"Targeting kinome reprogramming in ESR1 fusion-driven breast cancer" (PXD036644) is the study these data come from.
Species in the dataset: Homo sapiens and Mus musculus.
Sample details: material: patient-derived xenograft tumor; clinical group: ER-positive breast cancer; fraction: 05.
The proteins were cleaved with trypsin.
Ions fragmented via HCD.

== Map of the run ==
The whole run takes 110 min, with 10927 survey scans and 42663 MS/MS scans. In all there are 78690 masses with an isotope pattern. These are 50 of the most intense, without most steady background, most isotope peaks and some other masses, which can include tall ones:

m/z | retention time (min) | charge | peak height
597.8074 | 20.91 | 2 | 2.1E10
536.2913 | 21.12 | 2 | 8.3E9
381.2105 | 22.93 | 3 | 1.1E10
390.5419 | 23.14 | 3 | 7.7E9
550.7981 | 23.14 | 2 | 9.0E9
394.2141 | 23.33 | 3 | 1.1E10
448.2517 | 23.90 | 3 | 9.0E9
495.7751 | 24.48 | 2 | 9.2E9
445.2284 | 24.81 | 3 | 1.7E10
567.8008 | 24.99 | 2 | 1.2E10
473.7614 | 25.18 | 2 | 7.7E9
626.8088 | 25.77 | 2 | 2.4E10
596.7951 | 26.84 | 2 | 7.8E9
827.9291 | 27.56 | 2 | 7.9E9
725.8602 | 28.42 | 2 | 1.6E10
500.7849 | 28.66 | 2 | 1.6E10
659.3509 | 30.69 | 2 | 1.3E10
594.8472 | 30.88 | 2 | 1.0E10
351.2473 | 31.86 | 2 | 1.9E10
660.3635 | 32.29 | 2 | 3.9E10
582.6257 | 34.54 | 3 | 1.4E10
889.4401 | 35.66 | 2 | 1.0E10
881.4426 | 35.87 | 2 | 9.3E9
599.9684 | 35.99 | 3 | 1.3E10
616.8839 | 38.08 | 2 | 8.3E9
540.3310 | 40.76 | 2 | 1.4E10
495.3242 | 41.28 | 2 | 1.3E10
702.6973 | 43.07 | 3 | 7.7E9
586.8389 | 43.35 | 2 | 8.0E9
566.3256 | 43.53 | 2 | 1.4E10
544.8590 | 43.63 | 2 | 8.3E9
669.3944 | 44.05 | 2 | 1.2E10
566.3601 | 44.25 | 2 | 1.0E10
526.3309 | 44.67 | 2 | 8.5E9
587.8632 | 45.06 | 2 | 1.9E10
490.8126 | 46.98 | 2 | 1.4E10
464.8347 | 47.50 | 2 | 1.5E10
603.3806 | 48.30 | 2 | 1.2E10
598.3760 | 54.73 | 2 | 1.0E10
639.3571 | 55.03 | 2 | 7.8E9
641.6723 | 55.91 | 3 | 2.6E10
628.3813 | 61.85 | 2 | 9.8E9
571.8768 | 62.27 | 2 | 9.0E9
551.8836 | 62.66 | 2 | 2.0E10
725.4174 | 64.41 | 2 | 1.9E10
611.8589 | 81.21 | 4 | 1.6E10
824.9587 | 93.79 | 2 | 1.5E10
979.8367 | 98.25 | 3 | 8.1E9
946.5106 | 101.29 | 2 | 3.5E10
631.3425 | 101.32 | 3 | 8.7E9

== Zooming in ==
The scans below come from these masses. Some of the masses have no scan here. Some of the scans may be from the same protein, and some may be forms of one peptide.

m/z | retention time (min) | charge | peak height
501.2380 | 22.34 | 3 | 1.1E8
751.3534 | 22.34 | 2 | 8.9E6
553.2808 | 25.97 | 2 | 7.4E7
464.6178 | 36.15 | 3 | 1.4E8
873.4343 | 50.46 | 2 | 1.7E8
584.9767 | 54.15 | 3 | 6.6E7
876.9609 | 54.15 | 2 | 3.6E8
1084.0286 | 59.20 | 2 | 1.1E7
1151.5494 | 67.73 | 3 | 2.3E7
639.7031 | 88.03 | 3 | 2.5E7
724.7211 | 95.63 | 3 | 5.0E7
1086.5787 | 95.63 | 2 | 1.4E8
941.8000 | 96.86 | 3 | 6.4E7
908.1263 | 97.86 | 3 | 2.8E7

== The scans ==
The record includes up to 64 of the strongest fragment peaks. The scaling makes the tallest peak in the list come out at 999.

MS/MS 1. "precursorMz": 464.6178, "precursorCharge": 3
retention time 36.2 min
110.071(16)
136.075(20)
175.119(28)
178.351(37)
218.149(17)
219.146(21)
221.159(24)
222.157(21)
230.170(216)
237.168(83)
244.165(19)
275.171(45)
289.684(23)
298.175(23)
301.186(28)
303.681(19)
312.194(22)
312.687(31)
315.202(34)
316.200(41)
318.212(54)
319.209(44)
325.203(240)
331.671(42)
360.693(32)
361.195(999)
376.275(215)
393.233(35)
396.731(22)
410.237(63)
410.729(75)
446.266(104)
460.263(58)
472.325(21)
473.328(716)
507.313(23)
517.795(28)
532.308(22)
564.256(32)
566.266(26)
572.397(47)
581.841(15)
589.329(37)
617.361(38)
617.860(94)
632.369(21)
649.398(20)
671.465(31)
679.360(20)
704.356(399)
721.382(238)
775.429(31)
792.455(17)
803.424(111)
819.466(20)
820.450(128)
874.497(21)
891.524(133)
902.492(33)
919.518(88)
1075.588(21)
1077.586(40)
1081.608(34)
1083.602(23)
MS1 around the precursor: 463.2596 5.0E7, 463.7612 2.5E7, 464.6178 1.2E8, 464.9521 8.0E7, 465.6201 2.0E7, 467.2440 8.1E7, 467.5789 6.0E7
Fragment ions:
m/z 376.275: y1 +K[+229.1629]
m/z 473.328: y2 +P
m/z 237.168: y2^2
m/z 572.397: y3 +V
m/z 671.465: y4 +V
m/z 393.233: b1 +[+229.1629]-Y
m/z 275.171: b2^2 +R
m/z 303.681: b3^2 +G
m/z 721.382: b4 +D
m/z 361.195: b4^2
m/z 820.450: b5 +V
m/z 410.729: b5^2
m/z 919.518: b6 +V
m/z 460.263: b6^2
m/z 532.308: b2-17
m/z 589.329: b3-17
m/z 704.356: b4-17
m/z 803.424: b5-17
m/z 902.492: b6-17
m/z 792.455: a5
m/z 891.524: a6
m/z 136.075: imm Y
m/z 230.170: whole tag
Ranked matches:
1. [+229.1629]-YRGDVVPK[+229.1629] [near certain]
From: Tubulin alpha-1C chain (Tuba1c, P68373, Mus musculus) (or a close relative)

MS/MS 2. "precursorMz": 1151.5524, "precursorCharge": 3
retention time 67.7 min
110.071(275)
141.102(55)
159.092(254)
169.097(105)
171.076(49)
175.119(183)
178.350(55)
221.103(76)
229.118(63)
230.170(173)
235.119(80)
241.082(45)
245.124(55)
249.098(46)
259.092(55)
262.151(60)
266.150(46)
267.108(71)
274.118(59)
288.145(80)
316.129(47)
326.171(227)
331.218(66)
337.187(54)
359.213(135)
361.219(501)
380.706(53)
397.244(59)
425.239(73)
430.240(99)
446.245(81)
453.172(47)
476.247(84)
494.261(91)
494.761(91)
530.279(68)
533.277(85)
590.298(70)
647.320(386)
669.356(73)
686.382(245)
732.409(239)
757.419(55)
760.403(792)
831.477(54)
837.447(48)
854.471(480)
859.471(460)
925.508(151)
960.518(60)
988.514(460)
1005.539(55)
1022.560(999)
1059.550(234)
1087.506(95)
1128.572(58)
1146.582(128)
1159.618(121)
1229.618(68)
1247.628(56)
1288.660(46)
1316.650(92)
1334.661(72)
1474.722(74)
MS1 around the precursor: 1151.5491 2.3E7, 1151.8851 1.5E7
Fragment ions:
m/z 175.119: y1 +R
m/z 262.151: y2 +S
m/z 361.219: y3 +V
m/z 476.247: y4 +D
m/z 686.382: y6 +PL
m/z 757.419: y7 +A
m/z 854.471: y8 +P
m/z 925.508: y9 +A
m/z 1022.560: y10 +P
m/z 1159.618: y11 +H
m/z 1288.660: y12 +E
m/z 1474.722: y14 +GE
m/z 359.213: b1 +[+229.1629]-E
m/z 446.245: b2 +S
m/z 533.277: b3 +S
m/z 590.298: b4 +G
m/z 647.320: b5 +G
m/z 760.403: b6 +L
m/z 859.471: b7 +V
m/z 988.514: b8 +E
m/z 1059.550: b9 +A
m/z 1146.582: b10 +S
m/z 1247.628: b11 +T
m/z 1334.661: b12 +S
m/z 245.124: y2-17
m/z 669.356: y6-17
m/z 837.447: y8-17
m/z 1005.539: y10-17
m/z 1128.572: b10-18
m/z 1229.618: b11-18
m/z 1316.650: b12-18
m/z 331.218: a1
m/z 732.409: a6
m/z 831.477: a7
m/z 960.518: a8
m/z 141.102: PA-28 internal
m/z 169.097: PA internal
m/z 229.118: VE internal
m/z 235.119: HP internal
m/z 241.082: EE-18 internal
m/z 249.098: EH-18 internal
m/z 259.092: EE internal
m/z 266.150: PAP internal
m/z 267.108: EH internal
m/z 274.118: SW internal
m/z 316.129: WE internal
m/z 326.171: PLD internal
m/z 337.187: PAPA internal
m/z 425.239: PLDV internal
m/z 453.172: GEEH internal
m/z 494.261: PAPLD internal
m/z 110.071: imm H
m/z 159.092: imm W
m/z 230.170: whole tag
Ranked matches:
1. [+229.1629]-ESSGGLVEASTSWEEAQGEEHPAPAPLDVSR as its M+1 isotope [near certain]
From: Guanine nucleotide exchange factor for Rab-3A (Rab3il1, Q8VDV3, Mus musculus)

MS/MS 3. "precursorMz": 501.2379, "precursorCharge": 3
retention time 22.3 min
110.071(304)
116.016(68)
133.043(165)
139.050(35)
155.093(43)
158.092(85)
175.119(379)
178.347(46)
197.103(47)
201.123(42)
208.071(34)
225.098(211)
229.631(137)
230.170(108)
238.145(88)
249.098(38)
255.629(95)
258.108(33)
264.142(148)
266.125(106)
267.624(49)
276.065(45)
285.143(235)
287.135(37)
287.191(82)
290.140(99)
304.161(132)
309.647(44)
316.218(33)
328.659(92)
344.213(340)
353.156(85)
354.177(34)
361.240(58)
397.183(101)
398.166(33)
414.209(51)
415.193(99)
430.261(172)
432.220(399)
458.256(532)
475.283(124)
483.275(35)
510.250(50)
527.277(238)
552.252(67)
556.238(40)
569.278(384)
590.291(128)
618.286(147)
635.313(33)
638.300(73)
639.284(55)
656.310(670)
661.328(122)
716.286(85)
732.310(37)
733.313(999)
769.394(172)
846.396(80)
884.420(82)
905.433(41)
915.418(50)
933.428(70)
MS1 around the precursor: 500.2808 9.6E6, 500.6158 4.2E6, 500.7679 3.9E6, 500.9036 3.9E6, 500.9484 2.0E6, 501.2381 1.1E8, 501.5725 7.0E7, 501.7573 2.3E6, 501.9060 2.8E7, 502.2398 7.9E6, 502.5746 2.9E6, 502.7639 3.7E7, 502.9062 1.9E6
Fragment ions:
m/z 175.119: y1 +R
m/z 304.161: y2 +E
m/z 432.220: y3 +Q
m/z 569.278: y4 +H
m/z 285.143: y4^2
m/z 656.310: y5 +S
m/z 328.659: y5^2
m/z 769.394: y6 +L
m/z 884.420: y7 +D
m/z 287.191: b1 +[+229.1629]-G
m/z 344.213: b2 +G
m/z 458.256: b3 +N
m/z 618.286: b4 +C[+57.0215]
m/z 733.313: b5 +D
m/z 846.396: b6 +L
m/z 933.428: b7 +S
m/z 158.092: y1-17
m/z 287.135: y2-17
m/z 414.209: y3-18
m/z 415.193: y3-17
m/z 552.252: y4-17
m/z 638.300: y5-18
m/z 639.284: y5-17
m/z 716.286: b5-17
m/z 915.418: b7-18
m/z 316.218: a2
m/z 430.261: a3
m/z 590.291: a4
m/z 905.433: a7
m/z 197.103: SH-28 internal
m/z 201.123: LS internal
m/z 225.098: SH internal
m/z 258.108: QE internal
m/z 266.125: HQ internal
m/z 276.065: C[+57.0215]D internal
m/z 353.156: SHQ internal
m/z 110.071: imm H
m/z 133.043: imm C(cam)
m/z 230.170: whole tag
Ranked matches:
1. [+229.1629]-GGNC[+57.0215]DLSHQER [near certain]
From: Kinetochore-associated protein DSN1 homolog (DSN1, Q9H410)

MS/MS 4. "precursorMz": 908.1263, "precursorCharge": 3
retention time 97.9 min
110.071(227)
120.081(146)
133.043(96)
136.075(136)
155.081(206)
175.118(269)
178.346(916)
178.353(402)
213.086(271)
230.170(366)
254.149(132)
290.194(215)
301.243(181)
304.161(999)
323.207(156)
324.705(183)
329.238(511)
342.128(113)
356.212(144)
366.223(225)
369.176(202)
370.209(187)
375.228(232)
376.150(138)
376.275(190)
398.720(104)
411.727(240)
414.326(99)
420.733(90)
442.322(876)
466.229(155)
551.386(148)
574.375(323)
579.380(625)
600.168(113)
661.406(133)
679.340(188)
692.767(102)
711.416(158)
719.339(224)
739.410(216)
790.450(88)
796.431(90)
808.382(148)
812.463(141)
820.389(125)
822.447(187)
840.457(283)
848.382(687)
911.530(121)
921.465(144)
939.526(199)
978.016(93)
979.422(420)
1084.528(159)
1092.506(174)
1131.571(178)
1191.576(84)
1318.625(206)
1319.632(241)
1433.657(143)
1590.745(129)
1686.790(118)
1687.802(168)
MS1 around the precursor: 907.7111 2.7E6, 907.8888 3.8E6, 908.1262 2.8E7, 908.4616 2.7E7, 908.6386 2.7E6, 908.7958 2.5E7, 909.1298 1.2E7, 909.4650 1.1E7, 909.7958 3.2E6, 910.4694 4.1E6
Fragment ions:
m/z 175.118: y1 +R
m/z 304.161: y2 +E
m/z 679.340: y5 +IFD
m/z 808.382: y6 +E
m/z 921.465: y7 +L
m/z 1084.528: y8 +Y
m/z 1318.625: y10 +SF
m/z 1433.657: y11 +D
m/z 1686.790: y14 +PGV
m/z 329.238: b1 +[+229.1629]-V
m/z 442.322: b2 +I
m/z 579.380: b3 +H
m/z 290.194: b3^2
m/z 739.410: b4 +C[+57.0215]
m/z 370.209: b4^2
m/z 840.457: b5 +T
m/z 420.733: b5^2
m/z 939.526: b6 +V
m/z 822.447: b5-18
m/z 411.727: b5-18^2
m/z 301.243: a1
m/z 414.326: a2
m/z 551.386: a3
m/z 711.416: a4
m/z 812.463: a5
m/z 911.530: a6
m/z 155.081: PG internal
m/z 254.149: PGV internal
m/z 369.176: PGVD internal
m/z 466.229: PPGVD internal
m/z 110.071: imm H
m/z 120.081: imm F
m/z 133.043: imm C(cam)
m/z 136.075: imm Y
m/z 230.170: whole tag
m/z 1319.632: y10+i
m/z 1687.802: y14+i
Ranked matches:
1. [+229.1629]-VIHC[+57.0215]TVPPGVDSFYLEIFDER [near certain]
From: Toll-interacting protein (TOLLIP, Q9H0E2)

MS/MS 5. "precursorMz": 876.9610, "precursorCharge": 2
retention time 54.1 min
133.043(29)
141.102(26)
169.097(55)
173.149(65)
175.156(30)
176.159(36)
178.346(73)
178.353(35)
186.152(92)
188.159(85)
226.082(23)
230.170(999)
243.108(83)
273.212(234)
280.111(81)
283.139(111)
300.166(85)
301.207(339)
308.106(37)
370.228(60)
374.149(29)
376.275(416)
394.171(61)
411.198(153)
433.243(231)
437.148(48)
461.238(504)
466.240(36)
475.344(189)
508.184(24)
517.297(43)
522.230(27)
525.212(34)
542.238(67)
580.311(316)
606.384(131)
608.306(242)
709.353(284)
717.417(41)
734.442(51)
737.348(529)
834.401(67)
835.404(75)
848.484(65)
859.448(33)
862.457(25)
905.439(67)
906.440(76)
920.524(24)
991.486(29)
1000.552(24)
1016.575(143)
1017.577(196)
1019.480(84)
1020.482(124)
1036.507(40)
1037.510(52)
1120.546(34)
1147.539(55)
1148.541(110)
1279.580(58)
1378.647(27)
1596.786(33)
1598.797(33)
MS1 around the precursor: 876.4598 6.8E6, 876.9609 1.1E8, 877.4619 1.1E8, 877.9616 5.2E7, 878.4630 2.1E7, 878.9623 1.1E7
Fragment ions:
m/z 376.275: y1 +K[+229.1629]
m/z 475.344: y2 +V
m/z 606.384: y3 +M
m/z 734.442: y4 +Q
m/z 848.484: y5 +N
m/z 1016.575: y7 +PA
m/z 301.207: b1 +[+229.1629]-A
m/z 461.238: b2 +C[+57.0215]
m/z 608.306: b3 +F
m/z 737.348: b4 +E
m/z 834.401: b5 +P
m/z 905.439: b6 +A
m/z 1019.480: b7 +N
m/z 1147.539: b8 +Q
m/z 717.417: y4-17
m/z 273.212: a1
m/z 433.243: a2
m/z 580.311: a3
m/z 709.353: a4
m/z 991.486: a7
m/z 141.102: PA-28 internal
m/z 169.097: PA internal
m/z 243.108: NQ internal
m/z 280.111: C[+57.0215]F-28 internal
m/z 283.139: PAN internal
m/z 308.106: C[+57.0215]F internal
m/z 374.149: NQM internal
m/z 411.198: PANQ internal
m/z 437.148: C[+57.0215]FE internal
m/z 542.238: PANQM internal
m/z 133.043: imm C(cam)
m/z 230.170: whole tag
m/z 906.440: b6+i
Ranked matches:
1. [+229.1629]-AC[+57.0215]FEPANQMVK[+229.1629] [near certain]
From: Tubulin alpha-1C chain (Tuba1c, P68373, Mus musculus) (or a close relative)

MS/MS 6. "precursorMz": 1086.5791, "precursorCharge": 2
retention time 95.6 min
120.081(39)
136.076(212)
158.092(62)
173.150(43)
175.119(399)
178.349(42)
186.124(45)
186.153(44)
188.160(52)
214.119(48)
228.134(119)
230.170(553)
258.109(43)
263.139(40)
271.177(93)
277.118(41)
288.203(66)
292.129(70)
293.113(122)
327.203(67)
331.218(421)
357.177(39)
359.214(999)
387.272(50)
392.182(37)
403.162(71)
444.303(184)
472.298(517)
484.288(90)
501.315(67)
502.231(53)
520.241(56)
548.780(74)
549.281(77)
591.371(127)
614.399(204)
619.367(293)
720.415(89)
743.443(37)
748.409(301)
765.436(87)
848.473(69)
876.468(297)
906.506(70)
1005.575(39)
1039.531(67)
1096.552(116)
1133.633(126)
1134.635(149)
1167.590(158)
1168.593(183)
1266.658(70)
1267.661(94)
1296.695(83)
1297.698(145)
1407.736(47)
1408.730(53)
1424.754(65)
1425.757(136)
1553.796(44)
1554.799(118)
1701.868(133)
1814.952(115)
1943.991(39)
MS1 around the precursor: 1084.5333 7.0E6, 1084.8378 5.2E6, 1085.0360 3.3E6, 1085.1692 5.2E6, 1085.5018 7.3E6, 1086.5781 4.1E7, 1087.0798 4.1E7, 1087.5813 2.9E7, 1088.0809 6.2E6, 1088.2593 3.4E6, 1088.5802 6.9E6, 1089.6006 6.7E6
Fragment ions:
m/z 175.119: y1 +R
m/z 288.203: y2 +L
m/z 387.272: y3 +V
m/z 501.315: y4 +N
m/z 614.399: y5 +I
m/z 743.443: y6 +E
m/z 906.506: y7 +Y
m/z 1005.575: y8 +V
m/z 1133.633: y10 +GA
m/z 1296.695: y11 +Y
m/z 1424.754: y12 +Q
m/z 1553.796: y13 +E
m/z 359.214: b1 +[+229.1629]-E
m/z 472.298: b2 +L
m/z 619.367: b3 +F
m/z 748.409: b4 +E
m/z 876.468: b5 +Q
m/z 1039.531: b6 +Y
m/z 1096.552: b7 +G
m/z 1167.590: b8 +A
m/z 1266.658: b9 +V
m/z 158.092: y1-17
m/z 271.177: y2-17
m/z 484.288: y4-17
m/z 1407.736: y12-17
m/z 331.218: a1
m/z 444.303: a2
m/z 591.371: a3
m/z 720.415: a4
m/z 848.473: a5
m/z 186.124: NV-28 internal
m/z 214.119: NV internal
m/z 228.134: IN internal
m/z 258.109: EQ internal
m/z 263.139: VY internal
m/z 277.118: FE internal
m/z 292.129: QY internal
m/z 293.113: YE internal
m/z 327.203: INV internal
m/z 357.177: EIN internal
m/z 392.182: VYE internal
m/z 520.241: YEIN internal
m/z 120.081: imm F
m/z 136.076: imm Y
m/z 230.170: whole tag
m/z 1134.635: y10+i
m/z 1168.593: b8+i
m/z 1267.661: b9+i
m/z 1408.730: y12-17+i
Ranked matches:
1. [+229.1629]-ELFEQYGAVYEINVLR [near certain]
From: CUGBP Elav-like family member 1 (CELF1, Q92879)

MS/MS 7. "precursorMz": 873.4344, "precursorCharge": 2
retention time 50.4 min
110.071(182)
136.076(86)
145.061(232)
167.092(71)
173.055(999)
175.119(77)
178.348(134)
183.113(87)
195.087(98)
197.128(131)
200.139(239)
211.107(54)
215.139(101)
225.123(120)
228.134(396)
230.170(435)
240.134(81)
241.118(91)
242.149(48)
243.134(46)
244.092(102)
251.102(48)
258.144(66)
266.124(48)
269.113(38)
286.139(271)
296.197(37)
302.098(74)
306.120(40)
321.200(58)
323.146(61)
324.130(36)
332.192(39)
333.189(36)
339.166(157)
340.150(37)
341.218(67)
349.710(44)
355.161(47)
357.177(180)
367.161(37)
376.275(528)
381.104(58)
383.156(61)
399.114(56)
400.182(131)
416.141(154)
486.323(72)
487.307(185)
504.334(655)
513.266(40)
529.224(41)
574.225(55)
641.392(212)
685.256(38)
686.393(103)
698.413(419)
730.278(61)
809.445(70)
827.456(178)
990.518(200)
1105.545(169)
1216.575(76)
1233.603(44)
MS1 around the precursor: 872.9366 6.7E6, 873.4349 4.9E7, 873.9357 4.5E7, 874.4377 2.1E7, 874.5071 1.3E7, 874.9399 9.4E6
Fragment ions: -
Ranked matches: unidentified

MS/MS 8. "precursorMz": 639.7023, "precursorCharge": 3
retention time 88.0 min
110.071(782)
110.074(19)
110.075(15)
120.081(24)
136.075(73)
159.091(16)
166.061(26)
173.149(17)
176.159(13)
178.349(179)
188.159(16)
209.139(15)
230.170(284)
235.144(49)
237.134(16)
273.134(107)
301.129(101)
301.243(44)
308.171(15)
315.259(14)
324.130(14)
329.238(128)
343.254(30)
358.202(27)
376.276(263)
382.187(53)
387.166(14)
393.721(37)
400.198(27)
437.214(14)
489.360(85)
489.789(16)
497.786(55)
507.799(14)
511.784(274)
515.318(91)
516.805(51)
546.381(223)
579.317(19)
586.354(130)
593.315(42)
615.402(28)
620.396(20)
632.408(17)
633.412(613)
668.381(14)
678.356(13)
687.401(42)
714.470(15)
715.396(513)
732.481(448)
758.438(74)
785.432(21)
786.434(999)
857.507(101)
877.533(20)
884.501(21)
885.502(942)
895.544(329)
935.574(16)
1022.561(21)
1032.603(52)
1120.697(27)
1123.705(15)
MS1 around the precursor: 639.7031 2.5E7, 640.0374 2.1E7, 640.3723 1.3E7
Fragment ions:
m/z 376.276: y1 +K[+229.1629]
m/z 489.360: y2 +L
m/z 546.381: y3 +G
m/z 633.412: y4 +S
m/z 732.481: y5 +V
m/z 895.544: y6 +Y
m/z 1032.603: y7 +H
m/z 516.805: y7^2
m/z 329.238: b1 +[+229.1629]-V
m/z 515.318: b2 +W
m/z 586.354: b3 +A
m/z 715.396: b4 +E
m/z 786.434: b5 +A
m/z 885.502: b6 +V
m/z 1022.561: b7 +H
m/z 511.784: b7^2
m/z 593.315: b8^2 +Y
m/z 615.402: y4-18
m/z 714.470: y5-18
m/z 877.533: y6-18
m/z 507.799: y7-18^2
m/z 301.243: a1
m/z 687.401: a4
m/z 758.438: a5
m/z 857.507: a6
m/z 209.139: VH-28 internal
m/z 237.134: VH internal
m/z 273.134: HY-28 internal
m/z 301.129: HY internal
m/z 308.171: AVH internal
m/z 387.166: WAE internal
m/z 400.198: VHY internal
m/z 437.214: EAVH internal
m/z 110.071: imm H
m/z 136.075: imm Y
m/z 159.091: imm W
m/z 230.170: whole tag
Ranked matches:
1. [+229.1629]-VWAEAVHYVSGLK[+229.1629] [near certain]
From: Inhibitor of nuclear factor kappa-B kinase subunit alpha (CHUK, O15111)

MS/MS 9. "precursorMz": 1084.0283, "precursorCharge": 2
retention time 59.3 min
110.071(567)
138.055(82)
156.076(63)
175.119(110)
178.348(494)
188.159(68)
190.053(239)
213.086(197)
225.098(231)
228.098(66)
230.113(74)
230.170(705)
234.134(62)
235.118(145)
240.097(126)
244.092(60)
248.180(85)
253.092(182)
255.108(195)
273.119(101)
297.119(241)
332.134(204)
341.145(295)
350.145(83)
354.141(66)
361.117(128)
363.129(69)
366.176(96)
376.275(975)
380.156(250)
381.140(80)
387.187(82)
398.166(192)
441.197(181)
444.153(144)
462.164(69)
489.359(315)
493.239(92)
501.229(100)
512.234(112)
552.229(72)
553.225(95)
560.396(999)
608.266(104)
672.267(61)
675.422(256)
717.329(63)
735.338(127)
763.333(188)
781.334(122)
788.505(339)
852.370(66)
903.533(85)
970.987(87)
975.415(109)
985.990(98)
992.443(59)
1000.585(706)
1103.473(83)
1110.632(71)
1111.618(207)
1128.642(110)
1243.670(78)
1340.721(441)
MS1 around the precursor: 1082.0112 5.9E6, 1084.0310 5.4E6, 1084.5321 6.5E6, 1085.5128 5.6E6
Fragment ions:
m/z 376.275: y1 +K[+229.1629]
m/z 489.359: y2 +I
m/z 560.396: y3 +A
m/z 675.422: y4 +D
m/z 788.505: y5 +L
m/z 903.533: y6 +D
m/z 1000.585: y7 +P
m/z 1128.642: y8 +Q
m/z 1243.670: y9 +D
m/z 1340.721: y10 +P
m/z 190.053: b1 +[+42.0106]-M[+15.9949]
m/z 361.117: b3 +NG
m/z 462.164: b4 +T
m/z 1110.632: y8-18
m/z 1111.618: y8-17
m/z 240.097: b2-64
m/z 297.119: b3-64
m/z 398.166: b4-64
m/z 444.153: b4-18
m/z 672.267: b6-18
m/z 763.333: b7-64
m/z 975.415: b9-64
m/z 1103.473: b10-64
m/z 213.086: PD internal
m/z 225.098: DH-28 internal
m/z 235.118: HP internal
m/z 244.092: DQ internal
m/z 253.092: DH internal
m/z 255.108: NGT-18 internal
m/z 273.119: NGT internal
m/z 341.145: PDQ internal
m/z 350.145: DHP internal
m/z 366.176: LDH internal
m/z 387.187: GTLD internal
m/z 441.197: PDLD internal
m/z 512.234: PDLDA internal
m/z 553.225: PDQPD internal
m/z 110.071: imm H
m/z 230.170: whole tag
Ranked matches:
1. [+42.0106]-M[+15.9949]NGTLDHPDQPDLDAIK[+229.1629] [near certain]
From: CUGBP Elav-like family member 1 (CELF1, Q92879)

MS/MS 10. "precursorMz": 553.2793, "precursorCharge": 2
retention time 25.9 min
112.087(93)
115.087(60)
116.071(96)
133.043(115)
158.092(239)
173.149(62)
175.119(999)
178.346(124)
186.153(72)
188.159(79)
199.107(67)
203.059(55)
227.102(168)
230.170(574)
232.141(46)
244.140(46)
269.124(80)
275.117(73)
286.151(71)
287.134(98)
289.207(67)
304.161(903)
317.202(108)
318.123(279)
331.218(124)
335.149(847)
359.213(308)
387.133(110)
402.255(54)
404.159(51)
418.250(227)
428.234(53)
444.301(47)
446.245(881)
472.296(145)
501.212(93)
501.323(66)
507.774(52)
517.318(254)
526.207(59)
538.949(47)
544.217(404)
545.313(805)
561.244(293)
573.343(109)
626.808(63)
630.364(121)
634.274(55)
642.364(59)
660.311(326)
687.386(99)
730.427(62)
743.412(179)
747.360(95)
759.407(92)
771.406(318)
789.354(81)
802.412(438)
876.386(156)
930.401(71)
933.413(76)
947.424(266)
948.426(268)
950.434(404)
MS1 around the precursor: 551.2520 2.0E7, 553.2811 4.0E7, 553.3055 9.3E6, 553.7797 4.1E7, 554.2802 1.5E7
Fragment ions:
m/z 175.119: y1 +R
m/z 335.149: y2 +C[+57.0215]
m/z 561.244: y4 +PE
m/z 660.311: y5 +V
m/z 789.354: y6 +E
m/z 317.202: b1 +[+229.1629]-S
m/z 446.245: b2 +E
m/z 545.313: b3 +V
m/z 642.364: b4 +P
m/z 771.406: b5 +E
m/z 158.092: y1-17
m/z 318.123: y2-17
m/z 544.217: y4-17
m/z 428.234: b2-18
m/z 289.207: a1
m/z 418.250: a2
m/z 517.318: a3
m/z 743.412: a5
m/z 199.107: PE-28 internal
m/z 227.102: PE internal
m/z 387.133: PEC[+57.0215] internal
m/z 112.087: imm R-17
m/z 133.043: imm C(cam)
m/z 230.170: whole tag
Ranked matches:
1. [+229.1629]-SEVPEC[+57.0215]R [near certain]
From: tRNA N(3)-cytidine methyltransferase METTL2A (METTL2A, Q96IZ6)
Another precursor seems to contribute: [+229.1629]-ELTNDER/2 at m/z 553.29, with y2 304.161, b2 472.296, b3 573.343, y5 634.274, b4 687.386, y6 747.360, b5 802.412

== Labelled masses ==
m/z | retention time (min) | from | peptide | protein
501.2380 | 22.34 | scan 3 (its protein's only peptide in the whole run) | [+229.1629]-GGNC[+57.0215]DLSHQER | DSN1 (rests on one peptide)
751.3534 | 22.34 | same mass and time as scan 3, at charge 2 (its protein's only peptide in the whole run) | [+229.1629]-GGNC[+57.0215]DLSHQER | DSN1 (rests on one peptide)
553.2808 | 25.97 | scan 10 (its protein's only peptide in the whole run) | [+229.1629]-SEVPEC[+57.0215]R | METTL2A (rests on one peptide)
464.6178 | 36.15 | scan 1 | [+229.1629]-YRGDVVPK[+229.1629] | Tuba1c (or a close relative)
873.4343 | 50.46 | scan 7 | unassigned | -
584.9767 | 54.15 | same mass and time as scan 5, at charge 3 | [+229.1629]-AC[+57.0215]FEPANQMVK[+229.1629] | Tuba1c (or a close relative)
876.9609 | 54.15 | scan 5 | [+229.1629]-AC[+57.0215]FEPANQMVK[+229.1629] | Tuba1c (or a close relative)
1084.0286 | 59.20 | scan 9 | [+42.0106]-M[+15.9949]NGTLDHPDQPDLDAIK[+229.1629] | CELF1
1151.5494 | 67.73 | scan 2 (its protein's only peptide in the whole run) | [+229.1629]-ESSGGLVEASTSWEEAQGEEHPAPAPLDVSR as its M+1 isotope | Rab3il1 (rests on one peptide)
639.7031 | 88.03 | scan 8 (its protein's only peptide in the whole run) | [+229.1629]-VWAEAVHYVSGLK[+229.1629] | CHUK (rests on one peptide)
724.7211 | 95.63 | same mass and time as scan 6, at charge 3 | [+229.1629]-ELFEQYGAVYEINVLR | CELF1
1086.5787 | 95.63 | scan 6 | [+229.1629]-ELFEQYGAVYEINVLR | CELF1
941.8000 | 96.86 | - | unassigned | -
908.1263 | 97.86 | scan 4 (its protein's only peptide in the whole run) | [+229.1629]-VIHC[+57.0215]TVPPGVDSFYLEIFDER | TOLLIP (rests on one peptide)

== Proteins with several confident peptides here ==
- Scans 1 and 5: 2 peptides of Tubulin alpha-1C chain (Tuba1c, P68373, Mus musculus). These scans cover residues 294-304 and 319-326 of its 449 residues. Each could also come from a close relative.
- Scans 6 and 9: 2 peptides of CUGBP Elav-like family member 1 (CELF1, Q92879). These scans cover residues 1-17 and 34-49 of its 486 residues.